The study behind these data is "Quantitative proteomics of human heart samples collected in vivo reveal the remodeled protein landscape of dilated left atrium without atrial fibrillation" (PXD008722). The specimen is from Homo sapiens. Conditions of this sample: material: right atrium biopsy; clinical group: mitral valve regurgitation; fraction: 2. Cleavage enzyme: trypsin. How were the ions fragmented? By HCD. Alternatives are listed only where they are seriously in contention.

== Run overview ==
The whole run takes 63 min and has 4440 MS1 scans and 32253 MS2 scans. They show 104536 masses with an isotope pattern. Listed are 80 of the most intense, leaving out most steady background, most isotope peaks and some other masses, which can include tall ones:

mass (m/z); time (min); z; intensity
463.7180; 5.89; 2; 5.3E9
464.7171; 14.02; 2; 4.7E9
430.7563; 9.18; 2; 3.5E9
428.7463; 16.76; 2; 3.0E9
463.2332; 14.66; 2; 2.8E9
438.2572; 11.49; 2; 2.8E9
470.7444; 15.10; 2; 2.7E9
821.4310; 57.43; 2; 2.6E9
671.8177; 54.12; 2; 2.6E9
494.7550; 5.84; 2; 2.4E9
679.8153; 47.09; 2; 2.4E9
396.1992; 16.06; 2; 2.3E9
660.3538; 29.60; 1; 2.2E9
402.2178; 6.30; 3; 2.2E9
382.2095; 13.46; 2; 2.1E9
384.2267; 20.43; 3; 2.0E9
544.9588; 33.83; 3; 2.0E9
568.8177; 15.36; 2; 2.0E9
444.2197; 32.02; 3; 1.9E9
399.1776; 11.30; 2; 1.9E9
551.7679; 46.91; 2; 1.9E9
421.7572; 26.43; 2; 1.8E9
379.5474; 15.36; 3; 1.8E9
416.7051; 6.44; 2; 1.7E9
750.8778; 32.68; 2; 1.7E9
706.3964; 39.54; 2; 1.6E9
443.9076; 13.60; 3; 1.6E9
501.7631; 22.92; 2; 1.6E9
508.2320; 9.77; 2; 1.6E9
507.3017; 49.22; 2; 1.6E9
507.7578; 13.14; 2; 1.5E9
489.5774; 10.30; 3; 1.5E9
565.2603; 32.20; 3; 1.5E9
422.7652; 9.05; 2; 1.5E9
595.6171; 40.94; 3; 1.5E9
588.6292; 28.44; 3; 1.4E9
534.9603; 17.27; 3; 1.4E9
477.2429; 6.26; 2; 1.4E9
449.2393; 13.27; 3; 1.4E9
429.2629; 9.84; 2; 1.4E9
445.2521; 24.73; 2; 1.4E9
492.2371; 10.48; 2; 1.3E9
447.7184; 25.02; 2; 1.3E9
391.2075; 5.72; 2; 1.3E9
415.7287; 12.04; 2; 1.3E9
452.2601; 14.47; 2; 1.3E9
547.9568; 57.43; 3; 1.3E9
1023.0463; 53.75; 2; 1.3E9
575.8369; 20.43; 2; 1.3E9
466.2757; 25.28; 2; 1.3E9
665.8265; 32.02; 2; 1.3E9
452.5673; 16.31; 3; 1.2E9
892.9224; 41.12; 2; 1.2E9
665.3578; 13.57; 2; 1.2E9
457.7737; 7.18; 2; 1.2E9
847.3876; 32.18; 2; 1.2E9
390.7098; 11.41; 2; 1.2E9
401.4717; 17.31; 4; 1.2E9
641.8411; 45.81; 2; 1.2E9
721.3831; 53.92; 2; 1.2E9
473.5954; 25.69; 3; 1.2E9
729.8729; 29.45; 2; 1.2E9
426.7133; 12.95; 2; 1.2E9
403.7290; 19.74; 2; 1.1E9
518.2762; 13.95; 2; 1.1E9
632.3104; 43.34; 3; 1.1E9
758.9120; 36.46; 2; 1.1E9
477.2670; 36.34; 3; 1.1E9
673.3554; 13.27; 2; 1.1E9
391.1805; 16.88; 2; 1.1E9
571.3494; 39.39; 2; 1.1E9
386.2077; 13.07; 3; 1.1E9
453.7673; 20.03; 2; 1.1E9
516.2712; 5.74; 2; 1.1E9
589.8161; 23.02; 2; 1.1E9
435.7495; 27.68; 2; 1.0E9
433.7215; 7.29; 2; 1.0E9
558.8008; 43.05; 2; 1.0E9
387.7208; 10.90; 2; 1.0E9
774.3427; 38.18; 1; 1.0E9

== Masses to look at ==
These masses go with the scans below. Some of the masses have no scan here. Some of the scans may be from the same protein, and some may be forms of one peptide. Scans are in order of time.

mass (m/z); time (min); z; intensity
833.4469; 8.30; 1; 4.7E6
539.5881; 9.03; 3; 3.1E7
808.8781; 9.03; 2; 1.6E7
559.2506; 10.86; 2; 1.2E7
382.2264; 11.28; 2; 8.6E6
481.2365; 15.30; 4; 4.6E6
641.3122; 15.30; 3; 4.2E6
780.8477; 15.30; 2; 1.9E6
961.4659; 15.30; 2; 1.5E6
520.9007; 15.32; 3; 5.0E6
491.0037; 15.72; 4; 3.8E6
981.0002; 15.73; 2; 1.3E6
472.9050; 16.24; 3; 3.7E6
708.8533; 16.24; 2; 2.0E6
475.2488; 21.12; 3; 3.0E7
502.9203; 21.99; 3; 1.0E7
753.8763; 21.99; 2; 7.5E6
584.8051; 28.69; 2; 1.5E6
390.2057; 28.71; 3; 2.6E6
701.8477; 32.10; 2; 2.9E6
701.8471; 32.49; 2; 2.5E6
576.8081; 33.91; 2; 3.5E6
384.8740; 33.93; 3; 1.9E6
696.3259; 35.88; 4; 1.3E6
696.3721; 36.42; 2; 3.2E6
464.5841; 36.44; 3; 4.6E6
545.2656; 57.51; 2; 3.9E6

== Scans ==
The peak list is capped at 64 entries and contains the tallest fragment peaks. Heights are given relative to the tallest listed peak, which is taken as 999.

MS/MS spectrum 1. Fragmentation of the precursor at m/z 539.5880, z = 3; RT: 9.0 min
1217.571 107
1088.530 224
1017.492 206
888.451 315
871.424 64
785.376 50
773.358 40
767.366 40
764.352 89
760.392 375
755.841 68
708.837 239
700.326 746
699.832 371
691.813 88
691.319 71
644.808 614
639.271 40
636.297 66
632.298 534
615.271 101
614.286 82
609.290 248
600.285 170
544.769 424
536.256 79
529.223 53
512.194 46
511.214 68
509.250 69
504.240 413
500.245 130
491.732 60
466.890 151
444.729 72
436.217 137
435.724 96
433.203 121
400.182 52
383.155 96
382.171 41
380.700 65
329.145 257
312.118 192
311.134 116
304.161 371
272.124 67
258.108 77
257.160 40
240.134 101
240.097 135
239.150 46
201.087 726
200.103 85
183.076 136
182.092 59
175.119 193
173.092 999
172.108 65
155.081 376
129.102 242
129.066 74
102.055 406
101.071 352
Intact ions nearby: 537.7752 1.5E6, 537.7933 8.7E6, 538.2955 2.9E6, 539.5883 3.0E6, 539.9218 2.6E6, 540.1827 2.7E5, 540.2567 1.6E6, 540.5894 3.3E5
Assignments: [(175.119, "y1+ +R"), (304.161, "y2+ +E"), (433.203, "y3+ +E"), (504.240, "y4+ +A"), (632.298, "y5+ +Q"), (760.392, "y6+ +K"), (380.700, "y6++"), (888.451, "y7+ +Q"), (444.729, "y7++"), (1017.492, "y8+ +E"), (509.250, "y8++"), (1088.530, "y9+ +A"), (544.769, "y9++"), (1217.571, "y10+ +E"), (609.290, "y10++"), (644.808, "y11++ +A"), (708.837, "y12++ +Q"), (773.358, "y13++ +E"), (201.087, "b2+ +AE"), (329.145, "b3+ +Q"), (400.182, "b4+ +A"), (529.223, "b5+ +E"), (614.286, "y5-H2O+"), (615.271, "y5-NH3+"), (871.424, "y7-NH3+"), (435.724, "y7-H2O++"), (436.217, "y7-NH3++"), (500.245, "y8-H2O++"), (536.256, "y9-NH3++"), (600.285, "y10-H2O++"), (636.297, "y11-NH3++"), (699.832, "y12-H2O++"), (700.326, "y12-NH3++"), (764.352, "y13-H2O++"), (183.076, "b2-H2O+"), (311.134, "b3-H2O+"), (312.118, "b3-NH3+"), (382.171, "b4-H2O+"), (383.155, "b4-NH3+"), (511.214, "b5-H2O+"), (512.194, "b5-NH3+"), (173.092, "a2+"), (172.108, "int QA-CO"), (200.103, "int QA"), (240.097, "int EQ-H2O"), (257.160, "int QK"), (258.108, "int EQ"), (272.124, "int AEA"), (101.071, "imm Q"), (102.055, "imm E")]
Hits:
1. AEQAEAEQKQAEER (confidence 99%)
From: Tropomyosin alpha-3 chain (TPM3, P06753)

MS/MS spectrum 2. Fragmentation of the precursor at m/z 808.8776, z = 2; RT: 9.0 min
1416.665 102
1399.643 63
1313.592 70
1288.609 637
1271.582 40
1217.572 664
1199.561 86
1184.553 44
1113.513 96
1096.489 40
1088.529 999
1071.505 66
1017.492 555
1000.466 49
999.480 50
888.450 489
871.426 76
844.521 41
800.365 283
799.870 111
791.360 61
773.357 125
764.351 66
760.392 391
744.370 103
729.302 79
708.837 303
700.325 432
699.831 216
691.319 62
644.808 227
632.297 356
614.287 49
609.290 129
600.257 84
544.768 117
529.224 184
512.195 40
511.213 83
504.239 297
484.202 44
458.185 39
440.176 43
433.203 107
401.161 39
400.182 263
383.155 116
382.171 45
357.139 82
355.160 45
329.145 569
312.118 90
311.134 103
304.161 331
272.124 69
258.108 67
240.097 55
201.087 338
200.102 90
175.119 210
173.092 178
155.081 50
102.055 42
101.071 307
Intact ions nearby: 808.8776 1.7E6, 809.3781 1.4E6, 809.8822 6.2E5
The same neutral mass as scan 1, in a different charge state and at about the same time. Shared peaks include that scan's y8+, y9+, y9++, y10+, y10++, y11++, y12++ and y13++.
Assignments: [(175.119, "y1+ +R"), (304.161, "y2+ +E"), (433.203, "y3+ +E"), (504.239, "y4+ +A"), (632.297, "y5+ +Q"), (760.392, "y6+ +K"), (888.450, "y7+ +Q"), (1017.492, "y8+ +E"), (1088.529, "y9+ +A"), (544.768, "y9++"), (1217.572, "y10+ +E"), (609.290, "y10++"), (1288.609, "y11+ +A"), (644.808, "y11++"), (1416.665, "y12+ +Q"), (708.837, "y12++"), (773.357, "y13++ +E"), (201.087, "b2+ +AE"), (329.145, "b3+ +Q"), (400.182, "b4+ +A"), (529.224, "b5+ +E"), (600.257, "b6+ +A"), (729.302, "b7+ +E"), (1113.513, "b10+ +QKQ"), (1184.553, "b11+ +A"), (1313.592, "b12+ +E"), (614.287, "y5-H2O+"), (871.426, "y7-NH3+"), (999.480, "y8-H2O+"), (1000.466, "y8-NH3+"), (1071.505, "y9-NH3+"), (1199.561, "y10-H2O+"), (1271.582, "y11-NH3+"), (1399.643, "y12-NH3+"), (699.831, "y12-H2O++"), (700.325, "y12-NH3++"), (764.351, "y13-H2O++"), (311.134, "b3-H2O+"), (312.118, "b3-NH3+"), (382.171, "b4-H2O+"), (383.155, "b4-NH3+"), (511.213, "b5-H2O+"), (512.195, "b5-NH3+"), (1096.489, "b10-NH3+"), (173.092, "a2+"), (799.870, "prec-H2O++"), (800.365, "prec-NH3++"), (200.102, "int QA"), (240.097, "int EQ-H2O"), (258.108, "int EQ"), (272.124, "int AEA"), (458.185, "int EQAE"), (101.071, "imm Q"), (102.055, "imm E")]
Hits:
1. AEQAEAEQKQAEER (confidence 99%)
From: Tropomyosin alpha-3 chain (TPM3, P06753)

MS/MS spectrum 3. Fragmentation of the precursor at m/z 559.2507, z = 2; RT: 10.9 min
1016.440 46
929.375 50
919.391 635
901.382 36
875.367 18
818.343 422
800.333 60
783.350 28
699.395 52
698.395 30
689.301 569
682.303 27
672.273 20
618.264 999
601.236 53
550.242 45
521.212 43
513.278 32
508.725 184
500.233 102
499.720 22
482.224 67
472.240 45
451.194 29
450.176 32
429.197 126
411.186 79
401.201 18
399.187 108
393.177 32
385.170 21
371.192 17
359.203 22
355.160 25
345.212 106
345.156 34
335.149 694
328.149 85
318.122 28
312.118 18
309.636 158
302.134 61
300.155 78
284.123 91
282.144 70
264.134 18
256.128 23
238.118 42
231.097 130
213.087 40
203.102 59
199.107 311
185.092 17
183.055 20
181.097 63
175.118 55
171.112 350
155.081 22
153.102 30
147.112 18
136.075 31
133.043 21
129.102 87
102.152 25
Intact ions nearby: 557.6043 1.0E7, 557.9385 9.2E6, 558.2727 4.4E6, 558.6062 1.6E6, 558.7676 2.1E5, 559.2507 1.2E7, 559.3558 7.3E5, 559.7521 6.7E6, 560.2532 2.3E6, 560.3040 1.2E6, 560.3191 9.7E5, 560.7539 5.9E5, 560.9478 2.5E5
Assignments: [(175.118, "y1+ +R"), (335.149, "y2+ +C[Carbamidomethyl]"), (450.176, "y3+ +D"), (521.212, "y4+ +A"), (618.264, "y5+ +P"), (309.636, "y5++"), (689.301, "y6+ +A"), (345.156, "y6++"), (818.343, "y7+ +E"), (919.391, "y8+ +T"), (1016.440, "y9+ +P"), (508.725, "y9++"), (199.107, "b2+ +TP"), (300.155, "b3+ +T"), (429.197, "b4+ +E"), (500.233, "b5+ +A"), (783.350, "b8+ +PAD"), (318.122, "y2-NH3+"), (601.236, "y5-NH3+"), (672.273, "y6-NH3+"), (800.333, "y7-H2O+"), (901.382, "y8-H2O+"), (451.194, "y8-H2O++"), (499.720, "y9-H2O++"), (181.097, "b2-H2O+"), (282.144, "b3-H2O+"), (411.186, "b4-H2O+"), (482.224, "b5-H2O+"), (171.112, "a2+"), (401.201, "a4+"), (472.240, "a5+"), (550.242, "prec-H2O++"), (203.102, "int TE-CO"), (213.087, "int TE-H2O"), (231.097, "int TE"), (284.123, "int PAD"), (302.134, "int TEA"), (328.149, "int PTE"), (355.160, "int APAD"), (399.187, "int PTEA"), (133.043, "imm C(cam)")]
Hits:
1. TPTEAPADC[Carbamidomethyl]R (confidence 99%)
From: E3 ubiquitin-protein ligase HUWE1 (HUWE1, Q7Z6Z7)

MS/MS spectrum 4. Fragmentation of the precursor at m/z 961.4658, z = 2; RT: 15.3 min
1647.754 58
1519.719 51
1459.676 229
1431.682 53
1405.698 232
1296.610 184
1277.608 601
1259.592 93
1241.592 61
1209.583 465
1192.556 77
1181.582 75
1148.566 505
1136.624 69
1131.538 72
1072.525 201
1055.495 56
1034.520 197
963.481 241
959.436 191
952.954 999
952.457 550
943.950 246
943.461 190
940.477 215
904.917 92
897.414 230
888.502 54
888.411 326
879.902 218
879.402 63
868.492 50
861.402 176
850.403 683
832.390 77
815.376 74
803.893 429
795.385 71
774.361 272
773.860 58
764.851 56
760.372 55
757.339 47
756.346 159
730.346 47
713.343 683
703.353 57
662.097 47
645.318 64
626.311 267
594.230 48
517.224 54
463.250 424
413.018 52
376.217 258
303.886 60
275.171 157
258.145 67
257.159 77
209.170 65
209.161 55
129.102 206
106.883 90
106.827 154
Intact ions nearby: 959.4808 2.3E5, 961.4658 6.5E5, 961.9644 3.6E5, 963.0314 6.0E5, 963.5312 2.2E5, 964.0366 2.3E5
Assignments: [(275.171, "y2+ +QK"), (376.217, "y3+ +T"), (463.250, "y4+ +S"), (626.311, "y5+ +Y"), (713.343, "y6+ +S"), (850.403, "y7+ +H"), (963.481, "y8+ +L"), (1034.520, "y9+ +A"), (1148.566, "y10+ +N"), (1277.608, "y11+ +E"), (1405.698, "y12+ +K"), (703.353, "y12++"), (760.372, "y13++ +N"), (803.893, "y14++ +S"), (861.402, "y15++ +D"), (904.917, "y16++ +S"), (517.224, "b5+"), (645.318, "b6+ +K"), (774.361, "b7+ +E"), (888.411, "b8+ +N"), (959.436, "b9+ +A"), (1072.525, "b10+ +L"), (1209.583, "b11+ +H"), (1296.610, "b12+ +S"), (1459.676, "b13+ +Y"), (730.346, "b13++"), (773.860, "b14++ +S"), (1647.754, "b15+ +T"), (129.102, "y1-H2O+"), (257.159, "y2-H2O+"), (258.145, "y2-NH3+"), (832.390, "y7-H2O+"), (1131.538, "y10-NH3+"), (1259.592, "y11-H2O+"), (795.385, "y14-NH3++"), (756.346, "b7-H2O+"), (757.339, "b7-NH3+"), (1055.495, "b10-NH3+"), (1192.556, "b11-NH3+"), (764.851, "b14-H2O++"), (815.376, "b15-H2O++"), (879.402, "b16-H2O++"), (879.902, "b16-NH3++"), (1181.582, "a11+"), (1431.682, "a13+"), (952.457, "prec-H2O++"), (952.954, "prec-NH3++")]
Hits:
1. LSDSNKENALHSYSTQK (confidence 99%)
From: TRIO and F-actin-binding protein (TRIOBP, Q9H2D6)

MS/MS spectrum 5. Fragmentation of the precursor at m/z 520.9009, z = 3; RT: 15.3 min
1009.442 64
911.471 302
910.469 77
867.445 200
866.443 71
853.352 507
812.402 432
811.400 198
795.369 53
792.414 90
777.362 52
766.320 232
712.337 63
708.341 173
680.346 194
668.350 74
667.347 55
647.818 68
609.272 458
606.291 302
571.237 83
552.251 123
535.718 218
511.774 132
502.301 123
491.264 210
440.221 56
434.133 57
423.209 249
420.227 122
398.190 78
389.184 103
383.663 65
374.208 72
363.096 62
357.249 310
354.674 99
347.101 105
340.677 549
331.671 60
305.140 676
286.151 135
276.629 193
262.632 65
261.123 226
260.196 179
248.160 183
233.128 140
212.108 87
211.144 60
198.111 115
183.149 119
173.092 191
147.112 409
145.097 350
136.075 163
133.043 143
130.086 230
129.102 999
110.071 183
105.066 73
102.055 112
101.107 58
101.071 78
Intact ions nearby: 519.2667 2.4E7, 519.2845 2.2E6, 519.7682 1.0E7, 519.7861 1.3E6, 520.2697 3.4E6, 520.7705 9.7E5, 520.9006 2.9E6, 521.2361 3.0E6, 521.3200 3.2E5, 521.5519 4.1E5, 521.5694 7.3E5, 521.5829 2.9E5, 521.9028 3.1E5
Assignments: [(147.112, "y1+ +K"), (260.196, "y2+ +L"), (420.227, "y3+ +C[Carbamidomethyl]"), (491.264, "y4+ +A"), (606.291, "y5+ +D"), (766.320, "y6+ +C[Carbamidomethyl]"), (383.663, "y6++"), (853.352, "y7+ +S"), (1009.442, "y9+ +GV"), (286.151, "b2+ +[Acetyl]-SR"), (423.209, "b3+ +H"), (212.108, "b3++"), (552.251, "b4+ +E"), (276.629, "b4++"), (609.272, "b5+ +G"), (305.140, "b5++"), (708.341, "b6+ +V"), (354.674, "b6++"), (795.369, "b7+ +S"), (398.190, "b7++"), (535.718, "b9++ +C[Carbamidomethyl]D"), (571.237, "b10++ +A"), (129.102, "y1-H2O+"), (130.086, "y1-NH3+"), (777.362, "b7-H2O+"), (389.184, "b7-H2O++"), (102.055, "a1+"), (680.346, "a6+"), (347.101, "int C[Carbamidomethyl]DA"), (363.096, "int SC[Carbamidomethyl]D"), (434.133, "int SC[Carbamidomethyl]DA"), (101.107, "imm K"), (110.071, "imm H"), (133.043, "imm C(cam)")]
Hits:
1. [Acetyl]-SRHEGVSC[Carbamidomethyl]DAC[Carbamidomethyl]LK (confidence 99%)
From: E3 ubiquitin-protein ligase KCMF1 (KCMF1, Q9P0J7)

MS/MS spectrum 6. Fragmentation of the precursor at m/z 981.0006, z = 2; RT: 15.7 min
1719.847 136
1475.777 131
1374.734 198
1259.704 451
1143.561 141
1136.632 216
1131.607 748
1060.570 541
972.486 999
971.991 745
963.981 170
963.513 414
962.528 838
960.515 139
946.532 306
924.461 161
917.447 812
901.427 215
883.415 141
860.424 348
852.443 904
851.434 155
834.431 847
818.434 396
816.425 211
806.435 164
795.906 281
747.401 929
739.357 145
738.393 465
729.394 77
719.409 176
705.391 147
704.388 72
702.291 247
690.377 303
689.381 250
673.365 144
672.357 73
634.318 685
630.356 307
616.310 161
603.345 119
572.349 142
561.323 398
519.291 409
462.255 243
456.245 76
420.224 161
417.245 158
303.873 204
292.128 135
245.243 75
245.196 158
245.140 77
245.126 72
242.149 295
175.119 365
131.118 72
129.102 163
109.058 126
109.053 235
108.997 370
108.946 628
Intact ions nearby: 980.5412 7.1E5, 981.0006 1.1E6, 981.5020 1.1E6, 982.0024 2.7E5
Assignments: [(175.119, "y1+ +R"), (417.245, "y3+ +LE"), (603.345, "y5+ +SV"), (690.377, "y6+ +S"), (818.434, "y7+ +Q"), (946.532, "y8+ +K"), (1060.570, "y9+ +N"), (1131.607, "y10+ +A"), (1259.704, "y11+ +K"), (630.356, "y11++"), (1374.734, "y12+ +D"), (1475.777, "y13+ +T"), (738.393, "y13++"), (795.906, "y14++ +D"), (1719.847, "y15+ +E"), (860.424, "y15++"), (924.461, "y16++ +Q"), (242.149, "b2+ +LQ"), (702.291, "b6+"), (901.427, "b8+ +KA"), (1143.561, "b10+ +NK"), (729.394, "y13-H2O++"), (883.415, "b8-H2O+"), (971.991, "prec-H2O++"), (972.486, "prec-NH3++")]
Hits:
1. LQEDTDKANKQSSVLER (confidence 99%)
From: Nucleoprotein TPR (TPR, P12270)

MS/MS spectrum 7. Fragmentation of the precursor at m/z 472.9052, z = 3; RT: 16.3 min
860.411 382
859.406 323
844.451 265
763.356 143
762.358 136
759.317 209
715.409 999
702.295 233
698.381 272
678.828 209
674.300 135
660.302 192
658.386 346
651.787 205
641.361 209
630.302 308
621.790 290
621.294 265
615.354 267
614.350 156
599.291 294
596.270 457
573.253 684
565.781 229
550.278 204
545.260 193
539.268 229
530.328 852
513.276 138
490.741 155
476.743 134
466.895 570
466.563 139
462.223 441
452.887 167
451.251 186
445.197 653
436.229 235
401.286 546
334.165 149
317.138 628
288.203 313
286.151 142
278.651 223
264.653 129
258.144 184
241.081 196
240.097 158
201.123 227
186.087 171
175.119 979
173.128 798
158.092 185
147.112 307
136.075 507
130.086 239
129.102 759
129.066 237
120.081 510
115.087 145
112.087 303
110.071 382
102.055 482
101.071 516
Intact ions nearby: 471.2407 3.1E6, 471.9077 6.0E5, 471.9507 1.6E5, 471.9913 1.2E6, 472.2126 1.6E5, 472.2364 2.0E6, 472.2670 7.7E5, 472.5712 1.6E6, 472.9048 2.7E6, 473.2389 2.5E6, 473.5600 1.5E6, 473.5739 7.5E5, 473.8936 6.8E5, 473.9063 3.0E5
Assignments: [(175.119, "y1+ +R"), (288.203, "y2+ +L"), (401.286, "y3+ +L"), (530.328, "y4+ +E"), (658.386, "y5+ +Q"), (715.409, "y6+ +G"), (844.451, "y7+ +E"), (317.138, "b2+ +RC[Carbamidomethyl]"), (445.197, "b3+ +Q"), (573.253, "b4+ +Q"), (702.295, "b5+ +E"), (759.317, "b6+ +G"), (158.092, "y1-NH3+"), (641.361, "y5-NH3+"), (698.381, "y6-NH3+"), (545.260, "a4+"), (674.300, "a5+"), (101.071, "imm Q"), (102.055, "imm E"), (112.087, "imm R-NH3")]
Hits:
1. RC[Carbamidomethyl]QQEGQELLR (confidence 99%)
From: TRIO and F-actin-binding protein (TRIOBP, Q9H2D6)

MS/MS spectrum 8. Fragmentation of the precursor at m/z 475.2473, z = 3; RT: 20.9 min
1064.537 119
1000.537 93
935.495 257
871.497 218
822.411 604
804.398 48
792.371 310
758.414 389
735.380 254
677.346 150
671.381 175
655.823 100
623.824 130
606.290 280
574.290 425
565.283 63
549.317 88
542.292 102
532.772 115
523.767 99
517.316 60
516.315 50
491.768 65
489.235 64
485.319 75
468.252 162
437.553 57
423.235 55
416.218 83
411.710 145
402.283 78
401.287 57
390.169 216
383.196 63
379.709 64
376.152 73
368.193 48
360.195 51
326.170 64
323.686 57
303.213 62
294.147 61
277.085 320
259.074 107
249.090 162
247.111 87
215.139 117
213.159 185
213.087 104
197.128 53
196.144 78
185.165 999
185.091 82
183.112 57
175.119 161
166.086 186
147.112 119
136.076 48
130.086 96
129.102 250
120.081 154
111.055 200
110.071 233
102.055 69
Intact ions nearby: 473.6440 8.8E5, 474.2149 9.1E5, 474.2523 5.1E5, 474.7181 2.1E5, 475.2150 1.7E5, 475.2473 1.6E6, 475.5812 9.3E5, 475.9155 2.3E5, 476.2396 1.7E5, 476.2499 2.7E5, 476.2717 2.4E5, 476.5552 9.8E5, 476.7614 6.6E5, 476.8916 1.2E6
Assignments: [(147.112, "y1+ +K"), (303.213, "y2+ +R"), (402.283, "y3+ +V"), (549.317, "y4+ +M[Oxidation]"), (735.380, "y6+ +GE"), (368.193, "y6++"), (822.411, "y7+ +S"), (411.710, "y7++"), (935.495, "y8+ +L"), (468.252, "y8++"), (1064.537, "y9+ +E"), (532.772, "y9++"), (606.290, "y10++ +M[Oxidation]"), (655.823, "y11++ +V"), (437.553, "y11+++"), (213.159, "b2+ +LV"), (360.195, "b3+ +M[Oxidation]"), (489.235, "b4+ +E"), (129.102, "y1-H2O+"), (130.086, "y1-NH3+"), (485.319, "y4-CH4SO+"), (671.381, "y6-CH4SO+"), (758.414, "y7-CH4SO+"), (804.398, "y7-H2O+"), (379.709, "y7-CH4SO++"), (871.497, "y8-CH4SO+"), (1000.537, "y9-CH4SO+"), (523.767, "y9-H2O++"), (574.290, "y10-CH4SO++"), (623.824, "y11-CH4SO++"), (185.165, "a2+"), (247.111, "int VM[Oxidation]"), (249.090, "int M[Oxidation]E-CO"), (259.074, "int M[Oxidation]E-H2O"), (277.085, "int M[Oxidation]E"), (376.152, "int VM[Oxidation]E"), (390.169, "int M[Oxidation]EL"), (102.055, "imm E")]
Hits:
1. LVM[Oxidation]ELSGEM[Oxidation]VRK (confidence 99%)
From: NADH dehydrogenase [ubiquinone] iron-sulfur protein 2, mitochondrial (NDUFS2, O75306)

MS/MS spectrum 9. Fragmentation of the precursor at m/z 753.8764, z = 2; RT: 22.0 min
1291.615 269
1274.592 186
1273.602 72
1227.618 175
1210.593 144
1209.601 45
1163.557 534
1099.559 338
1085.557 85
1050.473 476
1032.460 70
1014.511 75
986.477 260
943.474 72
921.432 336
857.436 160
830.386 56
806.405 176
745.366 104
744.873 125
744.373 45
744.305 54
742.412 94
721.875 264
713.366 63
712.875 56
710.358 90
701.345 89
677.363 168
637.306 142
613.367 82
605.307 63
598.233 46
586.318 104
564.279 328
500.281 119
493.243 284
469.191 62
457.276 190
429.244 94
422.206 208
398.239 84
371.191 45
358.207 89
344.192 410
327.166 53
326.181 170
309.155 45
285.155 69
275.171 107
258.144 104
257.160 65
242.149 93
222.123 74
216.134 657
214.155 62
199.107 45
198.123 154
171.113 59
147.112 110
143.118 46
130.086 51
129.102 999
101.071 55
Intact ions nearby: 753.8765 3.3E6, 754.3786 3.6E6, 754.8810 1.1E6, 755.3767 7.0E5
Assignments: [(147.112, "y1+ +K"), (275.171, "y2+ +Q"), (422.206, "y3+ +M[Oxidation]"), (493.243, "y4+ +A"), (564.279, "y5+ +A"), (677.363, "y6+ +L"), (806.405, "y7+ +E"), (921.432, "y8+ +D"), (1050.473, "y9+ +E"), (1163.557, "y10+ +L"), (1291.615, "y11+ +Q"), (710.358, "y12++ +K"), (216.134, "b2+ +SK"), (344.192, "b3+ +Q"), (457.276, "b4+ +L"), (586.318, "b5+ +E"), (701.345, "b6+ +D"), (830.386, "b7+ +E"), (943.474, "b8+ +L"), (1014.511, "b9+ +A"), (129.102, "y1-H2O+"), (130.086, "y1-NH3+"), (257.160, "y2-H2O+"), (258.144, "y2-NH3+"), (358.207, "y3-CH4SO+"), (429.244, "y4-CH4SO+"), (500.281, "y5-CH4SO+"), (613.367, "y6-CH4SO+"), (742.412, "y7-CH4SO+"), (857.436, "y8-CH4SO+"), (986.477, "y9-CH4SO+"), (1032.460, "y9-H2O+"), (1099.559, "y10-CH4SO+"), (1227.618, "y11-CH4SO+"), (1273.602, "y11-H2O+"), (1274.592, "y11-NH3+"), (637.306, "y11-H2O++"), (198.123, "b2-H2O+"), (199.107, "b2-NH3+"), (326.181, "b3-H2O+"), (327.166, "b3-NH3+"), (721.875, "prec-CH4SO++"), (744.873, "prec-H2O++"), (745.366, "prec-NH3++"), (214.155, "int QL-CO"), (242.149, "int QL"), (371.191, "int QLE"), (101.071, "imm Q")]
Hits:
1. SKQLEDELAAM[Oxidation]QK (confidence 99%)
From: Tropomyosin alpha-3 chain (TPM3, P06753)

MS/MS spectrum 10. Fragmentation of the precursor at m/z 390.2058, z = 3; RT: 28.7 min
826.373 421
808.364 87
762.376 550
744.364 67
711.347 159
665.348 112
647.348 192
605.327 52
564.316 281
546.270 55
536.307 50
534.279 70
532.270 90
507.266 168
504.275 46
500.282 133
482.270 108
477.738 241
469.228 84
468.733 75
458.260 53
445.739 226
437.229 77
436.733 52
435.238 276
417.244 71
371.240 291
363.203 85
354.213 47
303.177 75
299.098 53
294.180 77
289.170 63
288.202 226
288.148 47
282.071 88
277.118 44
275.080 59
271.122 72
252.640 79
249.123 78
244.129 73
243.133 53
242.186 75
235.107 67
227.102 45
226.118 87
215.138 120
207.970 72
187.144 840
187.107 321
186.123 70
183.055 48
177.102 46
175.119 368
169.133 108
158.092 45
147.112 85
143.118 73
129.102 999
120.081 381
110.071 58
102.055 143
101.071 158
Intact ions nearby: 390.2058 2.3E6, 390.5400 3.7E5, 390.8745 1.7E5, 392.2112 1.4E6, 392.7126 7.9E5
Assignments: [(175.119, "y1+ +R"), (288.202, "y2+ +I"), (435.238, "y3+ +M[Oxidation]"), (711.347, "y5+ +FE"), (826.373, "y6+ +D"), (477.738, "y7++ +K"), (534.279, "y8++ +L"), (215.138, "b2+ +TL"), (458.260, "b4+ +KD"), (605.327, "b5+ +F"), (158.092, "y1-NH3+"), (371.240, "y3-CH4SO+"), (500.282, "y4-CH4SO+"), (546.270, "y4-H2O+"), (647.348, "y5-CH4SO+"), (762.376, "y6-CH4SO+"), (808.364, "y6-H2O+"), (445.739, "y7-CH4SO++"), (468.733, "y7-H2O++"), (469.228, "y7-NH3++"), (187.144, "a2+"), (102.055, "imm E"), (120.081, "imm F")]
Hits:
1. TLKDFEM[Oxidation]IR (confidence 99%)
From: Mitochondrial intermediate peptidase (MIPEP, Q99797)

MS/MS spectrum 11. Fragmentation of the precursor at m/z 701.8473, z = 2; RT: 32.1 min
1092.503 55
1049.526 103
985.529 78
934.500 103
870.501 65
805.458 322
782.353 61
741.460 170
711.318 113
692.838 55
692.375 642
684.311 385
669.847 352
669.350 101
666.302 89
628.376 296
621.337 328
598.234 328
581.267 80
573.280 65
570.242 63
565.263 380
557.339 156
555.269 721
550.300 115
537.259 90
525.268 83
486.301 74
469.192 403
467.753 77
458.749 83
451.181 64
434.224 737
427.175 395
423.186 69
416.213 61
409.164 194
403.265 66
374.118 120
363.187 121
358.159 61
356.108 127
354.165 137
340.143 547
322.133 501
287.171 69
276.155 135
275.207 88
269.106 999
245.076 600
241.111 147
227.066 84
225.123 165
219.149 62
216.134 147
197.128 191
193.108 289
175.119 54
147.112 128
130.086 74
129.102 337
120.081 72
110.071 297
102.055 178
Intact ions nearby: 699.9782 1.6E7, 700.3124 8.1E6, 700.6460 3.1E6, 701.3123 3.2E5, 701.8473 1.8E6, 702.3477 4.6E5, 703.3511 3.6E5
Assignments: [(147.112, "y1+ +K"), (275.207, "y2+ +K"), (403.265, "y3+ +Q"), (550.300, "y4+ +M[Oxidation]"), (621.337, "y5+ +A"), (692.375, "y6+ +A"), (805.458, "y7+ +L"), (934.500, "y8+ +E"), (467.753, "y8++"), (1049.526, "y9+ +D"), (525.268, "y9++"), (225.123, "b2+ +[Gln->pyro-Glu]-QL"), (354.165, "b3+ +E"), (469.192, "b4+ +D"), (598.234, "b5+ +E"), (711.318, "b6+ +L"), (782.353, "b7+ +A"), (129.102, "y1-H2O+"), (130.086, "y1-NH3+"), (486.301, "y4-CH4SO+"), (557.339, "y5-CH4SO+"), (628.376, "y6-CH4SO+"), (741.460, "y7-CH4SO+"), (870.501, "y8-CH4SO+"), (458.749, "y8-H2O++"), (985.529, "y9-CH4SO+"), (451.181, "b4-H2O+"), (197.128, "a2+"), (570.242, "a5+"), (669.847, "prec-CH4SO++"), (692.838, "prec-H2O++"), (356.108, "int EDE-H2O"), (358.159, "int LED"), (374.118, "int EDE"), (102.055, "imm E")]
Hits:
1. [Gln->pyro-Glu]-QLEDELAAM[Oxidation]QKK (confidence 99%)
From: Tropomyosin alpha-3 chain (TPM3, P06753)

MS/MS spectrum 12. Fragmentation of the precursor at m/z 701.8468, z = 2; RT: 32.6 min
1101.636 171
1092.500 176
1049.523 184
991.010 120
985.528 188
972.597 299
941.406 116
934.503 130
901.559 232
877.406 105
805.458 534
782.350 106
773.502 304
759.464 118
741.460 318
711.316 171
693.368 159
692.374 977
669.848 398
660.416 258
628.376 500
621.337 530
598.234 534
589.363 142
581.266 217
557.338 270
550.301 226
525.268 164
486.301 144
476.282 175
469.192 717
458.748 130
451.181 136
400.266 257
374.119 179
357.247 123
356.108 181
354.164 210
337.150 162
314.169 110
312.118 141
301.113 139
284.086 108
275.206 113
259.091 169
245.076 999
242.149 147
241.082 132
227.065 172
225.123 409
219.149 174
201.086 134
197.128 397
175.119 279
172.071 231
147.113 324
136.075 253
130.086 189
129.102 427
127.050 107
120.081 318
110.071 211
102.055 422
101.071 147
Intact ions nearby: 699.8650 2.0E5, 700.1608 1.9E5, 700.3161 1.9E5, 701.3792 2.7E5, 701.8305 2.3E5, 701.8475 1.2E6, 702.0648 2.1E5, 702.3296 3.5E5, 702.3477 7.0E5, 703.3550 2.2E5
Same precursor as scan 11. Shared peaks include that scan's y2+, y4+, y5+, y6+, y7+, y8+, y9+ and y9++.
Assignments: [(147.113, "y1+ +K"), (275.206, "y2+ +K"), (550.301, "y4+ +M[Oxidation]Q"), (621.337, "y5+ +A"), (692.374, "y6+ +A"), (805.458, "y7+ +L"), (934.503, "y8+ +E"), (1049.523, "y9+ +D"), (525.268, "y9++"), (225.123, "b2+ +[Gln->pyro-Glu]-QL"), (354.164, "b3+ +E"), (469.192, "b4+ +D"), (598.234, "b5+ +E"), (711.316, "b6+ +L"), (782.350, "b7+ +A"), (129.102, "y1-H2O+"), (130.086, "y1-NH3+"), (486.301, "y4-CH4SO+"), (557.338, "y5-CH4SO+"), (628.376, "y6-CH4SO+"), (741.460, "y7-CH4SO+"), (458.748, "y8-H2O++"), (985.528, "y9-CH4SO+"), (451.181, "b4-H2O+"), (197.128, "a2+"), (669.848, "prec-CH4SO++"), (314.169, "int ELA"), (356.108, "int EDE-H2O"), (374.119, "int EDE"), (101.071, "imm Q"), (102.055, "imm E")]
Hits:
1. [Gln->pyro-Glu]-QLEDELAAM[Oxidation]QKK (confidence 99%)
From: Tropomyosin alpha-3 chain (TPM3, P06753)

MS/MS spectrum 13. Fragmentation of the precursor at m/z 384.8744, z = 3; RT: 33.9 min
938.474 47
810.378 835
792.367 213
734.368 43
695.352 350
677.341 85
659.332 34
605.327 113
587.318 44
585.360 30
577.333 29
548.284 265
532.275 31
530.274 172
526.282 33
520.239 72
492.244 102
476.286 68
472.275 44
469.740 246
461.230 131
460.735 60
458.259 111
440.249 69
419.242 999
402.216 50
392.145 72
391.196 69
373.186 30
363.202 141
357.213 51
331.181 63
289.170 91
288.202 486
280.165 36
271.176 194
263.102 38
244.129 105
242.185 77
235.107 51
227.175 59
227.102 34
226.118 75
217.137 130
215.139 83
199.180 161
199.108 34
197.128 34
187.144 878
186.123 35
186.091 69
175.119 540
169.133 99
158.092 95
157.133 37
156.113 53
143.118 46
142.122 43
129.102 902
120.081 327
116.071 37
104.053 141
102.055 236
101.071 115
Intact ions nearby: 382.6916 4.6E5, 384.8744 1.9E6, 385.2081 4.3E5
Against scan 10, this peptide measures about 15.99 Da lighter. The peaks in common include scan 10's b2+, b4+, b5+, y1+ and y2+. Moved by the same mass, divided by the ion's charge: that scan's y3+ to 419.242, y5+ to 695.352, y6+ to 810.378, y7++ to 469.740, y8++ to 526.282.
Assignments: [(175.119, "y1+ +R"), (288.202, "y2+ +I"), (419.242, "y3+ +M"), (548.284, "y4+ +E"), (695.352, "y5+ +F"), (810.378, "y6+ +D"), (938.474, "y7+ +K"), (469.740, "y7++"), (526.282, "y8++ +L"), (215.139, "b2+ +TL"), (458.259, "b4+ +KD"), (605.327, "b5+ +F"), (734.368, "b6+ +E"), (158.092, "y1-NH3+"), (271.176, "y2-NH3+"), (402.216, "y3-NH3+"), (530.274, "y4-H2O+"), (677.341, "y5-H2O+"), (792.367, "y6-H2O+"), (460.735, "y7-H2O++"), (461.230, "y7-NH3++"), (197.128, "b2-H2O+"), (440.249, "b4-H2O+"), (587.318, "b5-H2O+"), (187.144, "a2+"), (577.333, "a5+"), (235.107, "int DF-CO"), (242.185, "int LK"), (244.129, "int KD"), (263.102, "int DF"), (357.213, "int LKD"), (391.196, "int KDF"), (392.145, "int DFE"), (520.239, "int KDFE"), (102.055, "imm E"), (104.053, "imm M"), (120.081, "imm F")]
Hits:
1. TLKDFEMIR (confidence 99%)
From: Mitochondrial intermediate peptidase (MIPEP, Q99797)

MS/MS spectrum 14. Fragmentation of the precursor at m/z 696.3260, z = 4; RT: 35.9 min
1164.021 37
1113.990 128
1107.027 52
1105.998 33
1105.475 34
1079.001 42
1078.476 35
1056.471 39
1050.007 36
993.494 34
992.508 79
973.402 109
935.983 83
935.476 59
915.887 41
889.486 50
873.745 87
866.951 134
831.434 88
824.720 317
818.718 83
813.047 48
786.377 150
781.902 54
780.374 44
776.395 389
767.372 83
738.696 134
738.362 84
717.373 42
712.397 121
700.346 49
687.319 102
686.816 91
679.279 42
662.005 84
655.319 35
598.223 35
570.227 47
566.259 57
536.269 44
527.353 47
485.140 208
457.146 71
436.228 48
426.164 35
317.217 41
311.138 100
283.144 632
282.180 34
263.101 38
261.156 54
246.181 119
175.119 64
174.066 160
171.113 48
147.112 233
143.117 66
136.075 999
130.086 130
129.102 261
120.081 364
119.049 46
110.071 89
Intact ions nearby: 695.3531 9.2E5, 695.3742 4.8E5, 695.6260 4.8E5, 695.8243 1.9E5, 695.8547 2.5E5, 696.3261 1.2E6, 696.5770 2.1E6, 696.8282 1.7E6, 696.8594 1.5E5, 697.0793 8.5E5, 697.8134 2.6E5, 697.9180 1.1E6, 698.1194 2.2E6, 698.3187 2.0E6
Assignments: [(147.112, "y1+ +K"), (246.181, "y2+ +V"), (317.217, "y3+ +A"), (527.353, "y5+ +PL"), (717.373, "y12++"), (781.902, "y13++ +E"), (831.434, "y14++ +V"), (866.951, "y15++ +A"), (935.476, "y16++ +H"), (992.508, "y17++ +N"), (662.005, "y17+++"), (1050.007, "y18++ +N[Deamidated]"), (700.346, "y18+++"), (1107.027, "y20++ +GG"), (738.362, "y20+++"), (767.372, "y21+++ +S"), (786.377, "y22+++ +G"), (824.720, "y23+++ +D"), (873.745, "y24+++ +F"), (311.138, "b2+ +YF"), (426.164, "b3+ +D"), (679.279, "b18+++"), (129.102, "y1-H2O+"), (130.086, "y1-NH3+"), (283.144, "a2+"), (143.117, "int AV-CO"), (171.113, "int AV"), (263.101, "int FD"), (282.180, "int PLA"), (110.071, "imm H"), (120.081, "imm F"), (136.075, "imm Y"), (738.696, "y20+++ iso1"), (935.983, "y16++ iso1")]
Hits:
1. YFDGSGGN[Deamidated]NHAVEHYRETGYPLAVK (confidence 75%)
2. YFDGSGGNN[Deamidated]HAVEHYRETGYPLAVK (confidence 20%)
Localization is not certain.
From: Ubiquitin carboxyl-terminal hydrolase 5 (USP5, P45974)

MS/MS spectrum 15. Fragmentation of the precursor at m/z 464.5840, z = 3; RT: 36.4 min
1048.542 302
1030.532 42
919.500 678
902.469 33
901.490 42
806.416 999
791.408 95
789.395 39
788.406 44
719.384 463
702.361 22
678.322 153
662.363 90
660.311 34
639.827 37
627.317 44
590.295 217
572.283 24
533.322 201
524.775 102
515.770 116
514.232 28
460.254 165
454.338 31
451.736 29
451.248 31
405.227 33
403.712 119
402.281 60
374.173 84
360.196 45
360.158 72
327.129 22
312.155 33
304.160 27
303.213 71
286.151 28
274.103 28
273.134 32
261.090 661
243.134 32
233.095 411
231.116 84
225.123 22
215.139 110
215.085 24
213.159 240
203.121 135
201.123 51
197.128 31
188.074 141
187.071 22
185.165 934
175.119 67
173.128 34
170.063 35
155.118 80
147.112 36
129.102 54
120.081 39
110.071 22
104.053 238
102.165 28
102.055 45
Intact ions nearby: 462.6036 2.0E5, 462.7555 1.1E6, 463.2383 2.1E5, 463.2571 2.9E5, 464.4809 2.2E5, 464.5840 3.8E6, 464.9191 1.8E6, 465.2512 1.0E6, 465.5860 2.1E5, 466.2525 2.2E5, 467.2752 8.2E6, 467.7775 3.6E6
Compared with scan 8, the neutral mass is about 31.99 Da lighter. Recurring here: scan 8's b2+, y1+, y2+ and y3+. Shifted by that mass, divided by the ion's charge: that scan's y10++ to 590.295, y11++ to 639.827.
Assignments: [(147.112, "y1+ +K"), (303.213, "y2+ +R"), (402.281, "y3+ +V"), (533.322, "y4+ +M"), (662.363, "y5+ +E"), (719.384, "y6+ +G"), (360.196, "y6++"), (806.416, "y7+ +S"), (403.712, "y7++"), (919.500, "y8+ +L"), (460.254, "y8++"), (1048.542, "y9+ +E"), (524.775, "y9++"), (590.295, "y10++ +M"), (639.827, "y11++ +V"), (213.159, "b2+ +LV"), (129.102, "y1-H2O+"), (702.361, "y6-NH3+"), (788.406, "y7-H2O+"), (789.395, "y7-NH3+"), (901.490, "y8-H2O+"), (902.469, "y8-NH3+"), (451.248, "y8-H2O++"), (451.736, "y8-NH3++"), (1030.532, "y9-H2O+"), (515.770, "y9-H2O++"), (185.165, "a2+"), (173.128, "int LS-CO"), (187.071, "int GE"), (201.123, "int LS"), (203.121, "int VM-CO"), (215.139, "int EL-CO"), (225.123, "int EL-H2O"), (231.116, "int VM"), (233.095, "int ME-CO"), (243.134, "int EL"), (261.090, "int ME"), (274.103, "int SGE"), (360.158, "int VME"), (374.173, "int MEL"), (102.055, "imm E"), (104.053, "imm M")]
Hits:
1. LVMELSGEMVRK (confidence 99%)
From: NADH dehydrogenase [ubiquinone] iron-sulfur protein 2, mitochondrial (NDUFS2, O75306)

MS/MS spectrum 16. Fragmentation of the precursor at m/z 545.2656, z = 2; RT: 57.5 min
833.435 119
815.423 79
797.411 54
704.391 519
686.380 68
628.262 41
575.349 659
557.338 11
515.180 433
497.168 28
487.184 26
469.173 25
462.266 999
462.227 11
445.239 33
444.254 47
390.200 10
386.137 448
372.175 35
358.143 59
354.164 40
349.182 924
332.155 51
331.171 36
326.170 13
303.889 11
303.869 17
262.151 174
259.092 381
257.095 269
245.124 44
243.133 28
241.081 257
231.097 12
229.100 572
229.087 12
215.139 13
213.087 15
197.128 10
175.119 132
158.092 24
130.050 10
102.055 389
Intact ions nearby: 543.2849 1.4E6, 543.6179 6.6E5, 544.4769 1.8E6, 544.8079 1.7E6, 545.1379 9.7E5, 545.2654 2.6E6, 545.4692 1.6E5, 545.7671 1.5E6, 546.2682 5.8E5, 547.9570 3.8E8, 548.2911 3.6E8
Assignments: [(175.119, "y1+ +R"), (262.151, "y2+ +S"), (349.182, "y3+ +S"), (462.266, "y4+ +L"), (575.349, "y5+ +L"), (704.391, "y6+ +E"), (833.435, "y7+ +E"), (257.095, "b2+ +C[Pyro-carbamidomethyl]L"), (386.137, "b3+ +E"), (515.180, "b4+ +E"), (628.262, "b5+ +L"), (158.092, "y1-NH3+"), (245.124, "y2-NH3+"), (331.171, "y3-H2O+"), (332.155, "y3-NH3+"), (444.254, "y4-H2O+"), (445.239, "y4-NH3+"), (557.338, "y5-H2O+"), (686.380, "y6-H2O+"), (815.423, "y7-H2O+"), (497.168, "b4-H2O+"), (229.100, "a2+"), (358.143, "a3+"), (487.184, "a4+"), (215.139, "int LE-CO"), (231.097, "int EE-CO"), (241.081, "int EE-H2O"), (243.133, "int LE"), (259.092, "int EE"), (354.164, "int LEE-H2O"), (372.175, "int LEE"), (102.055, "imm E")]
Hits:
1. C[Pyro-carbamidomethyl]LEELLSSR (confidence 75%)
From: Mitochondrial intermediate peptidase (MIPEP, Q99797), if the peptide is right

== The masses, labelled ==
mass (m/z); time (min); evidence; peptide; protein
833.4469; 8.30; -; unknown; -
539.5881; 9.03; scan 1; AEQAEAEQKQAEER; TPM3
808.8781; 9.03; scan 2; AEQAEAEQKQAEER; TPM3
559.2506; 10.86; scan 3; TPTEAPADC[Carbamidomethyl]R; HUWE1
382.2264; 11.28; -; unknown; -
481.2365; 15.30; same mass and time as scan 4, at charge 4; LSDSNKENALHSYSTQK; TRIOBP
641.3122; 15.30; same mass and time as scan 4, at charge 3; LSDSNKENALHSYSTQK; TRIOBP
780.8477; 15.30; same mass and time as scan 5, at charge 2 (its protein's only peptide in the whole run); [Acetyl]-SRHEGVSC[Carbamidomethyl]DAC[Carbamidomethyl]LK; KCMF1 (rests on one peptide)
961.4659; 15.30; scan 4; LSDSNKENALHSYSTQK; TRIOBP
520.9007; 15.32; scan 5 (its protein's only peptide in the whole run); [Acetyl]-SRHEGVSC[Carbamidomethyl]DAC[Carbamidomethyl]LK; KCMF1 (rests on one peptide)
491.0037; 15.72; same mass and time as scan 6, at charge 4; LQEDTDKANKQSSVLER; TPR
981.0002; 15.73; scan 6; LQEDTDKANKQSSVLER; TPR
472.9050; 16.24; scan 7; RC[Carbamidomethyl]QQEGQELLR; TRIOBP
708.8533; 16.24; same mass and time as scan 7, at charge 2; RC[Carbamidomethyl]QQEGQELLR; TRIOBP
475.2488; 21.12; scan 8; LVM[Oxidation]ELSGEM[Oxidation]VRK; NDUFS2
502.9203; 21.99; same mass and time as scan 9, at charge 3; SKQLEDELAAM[Oxidation]QK; TPM3
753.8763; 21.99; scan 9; SKQLEDELAAM[Oxidation]QK; TPM3
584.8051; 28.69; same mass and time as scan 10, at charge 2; TLKDFEM[Oxidation]IR; MIPEP
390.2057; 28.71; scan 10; TLKDFEM[Oxidation]IR; MIPEP
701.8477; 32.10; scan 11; [Gln->pyro-Glu]-QLEDELAAM[Oxidation]QKK; TPM3
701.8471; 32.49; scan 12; [Gln->pyro-Glu]-QLEDELAAM[Oxidation]QKK; TPM3
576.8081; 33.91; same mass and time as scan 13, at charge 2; TLKDFEMIR; MIPEP
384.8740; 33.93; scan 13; TLKDFEMIR; MIPEP
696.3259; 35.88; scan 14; YFDGSGGN[Deamidated]NHAVEHYRETGYPLAVK (site uncertain); USP5
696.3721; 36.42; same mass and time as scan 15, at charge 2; LVMELSGEMVRK; NDUFS2
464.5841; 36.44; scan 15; LVMELSGEMVRK; NDUFS2
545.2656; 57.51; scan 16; C[Pyro-carbamidomethyl]LEELLSSR (uncertain); MIPEP, if the peptide is right

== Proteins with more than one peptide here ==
- Scans 1, 2, 9, 11 and 12: 3 peptides of Tropomyosin alpha-3 chain (TPM3, P06753). These scans cover residues 23-50 of its 285 residues.
- Scans 4 and 7: 2 peptides of TRIO and F-actin-binding protein (TRIOBP, Q9H2D6). These scans cover residues 1897-1913 and 2232-2242 of its 2365 residues.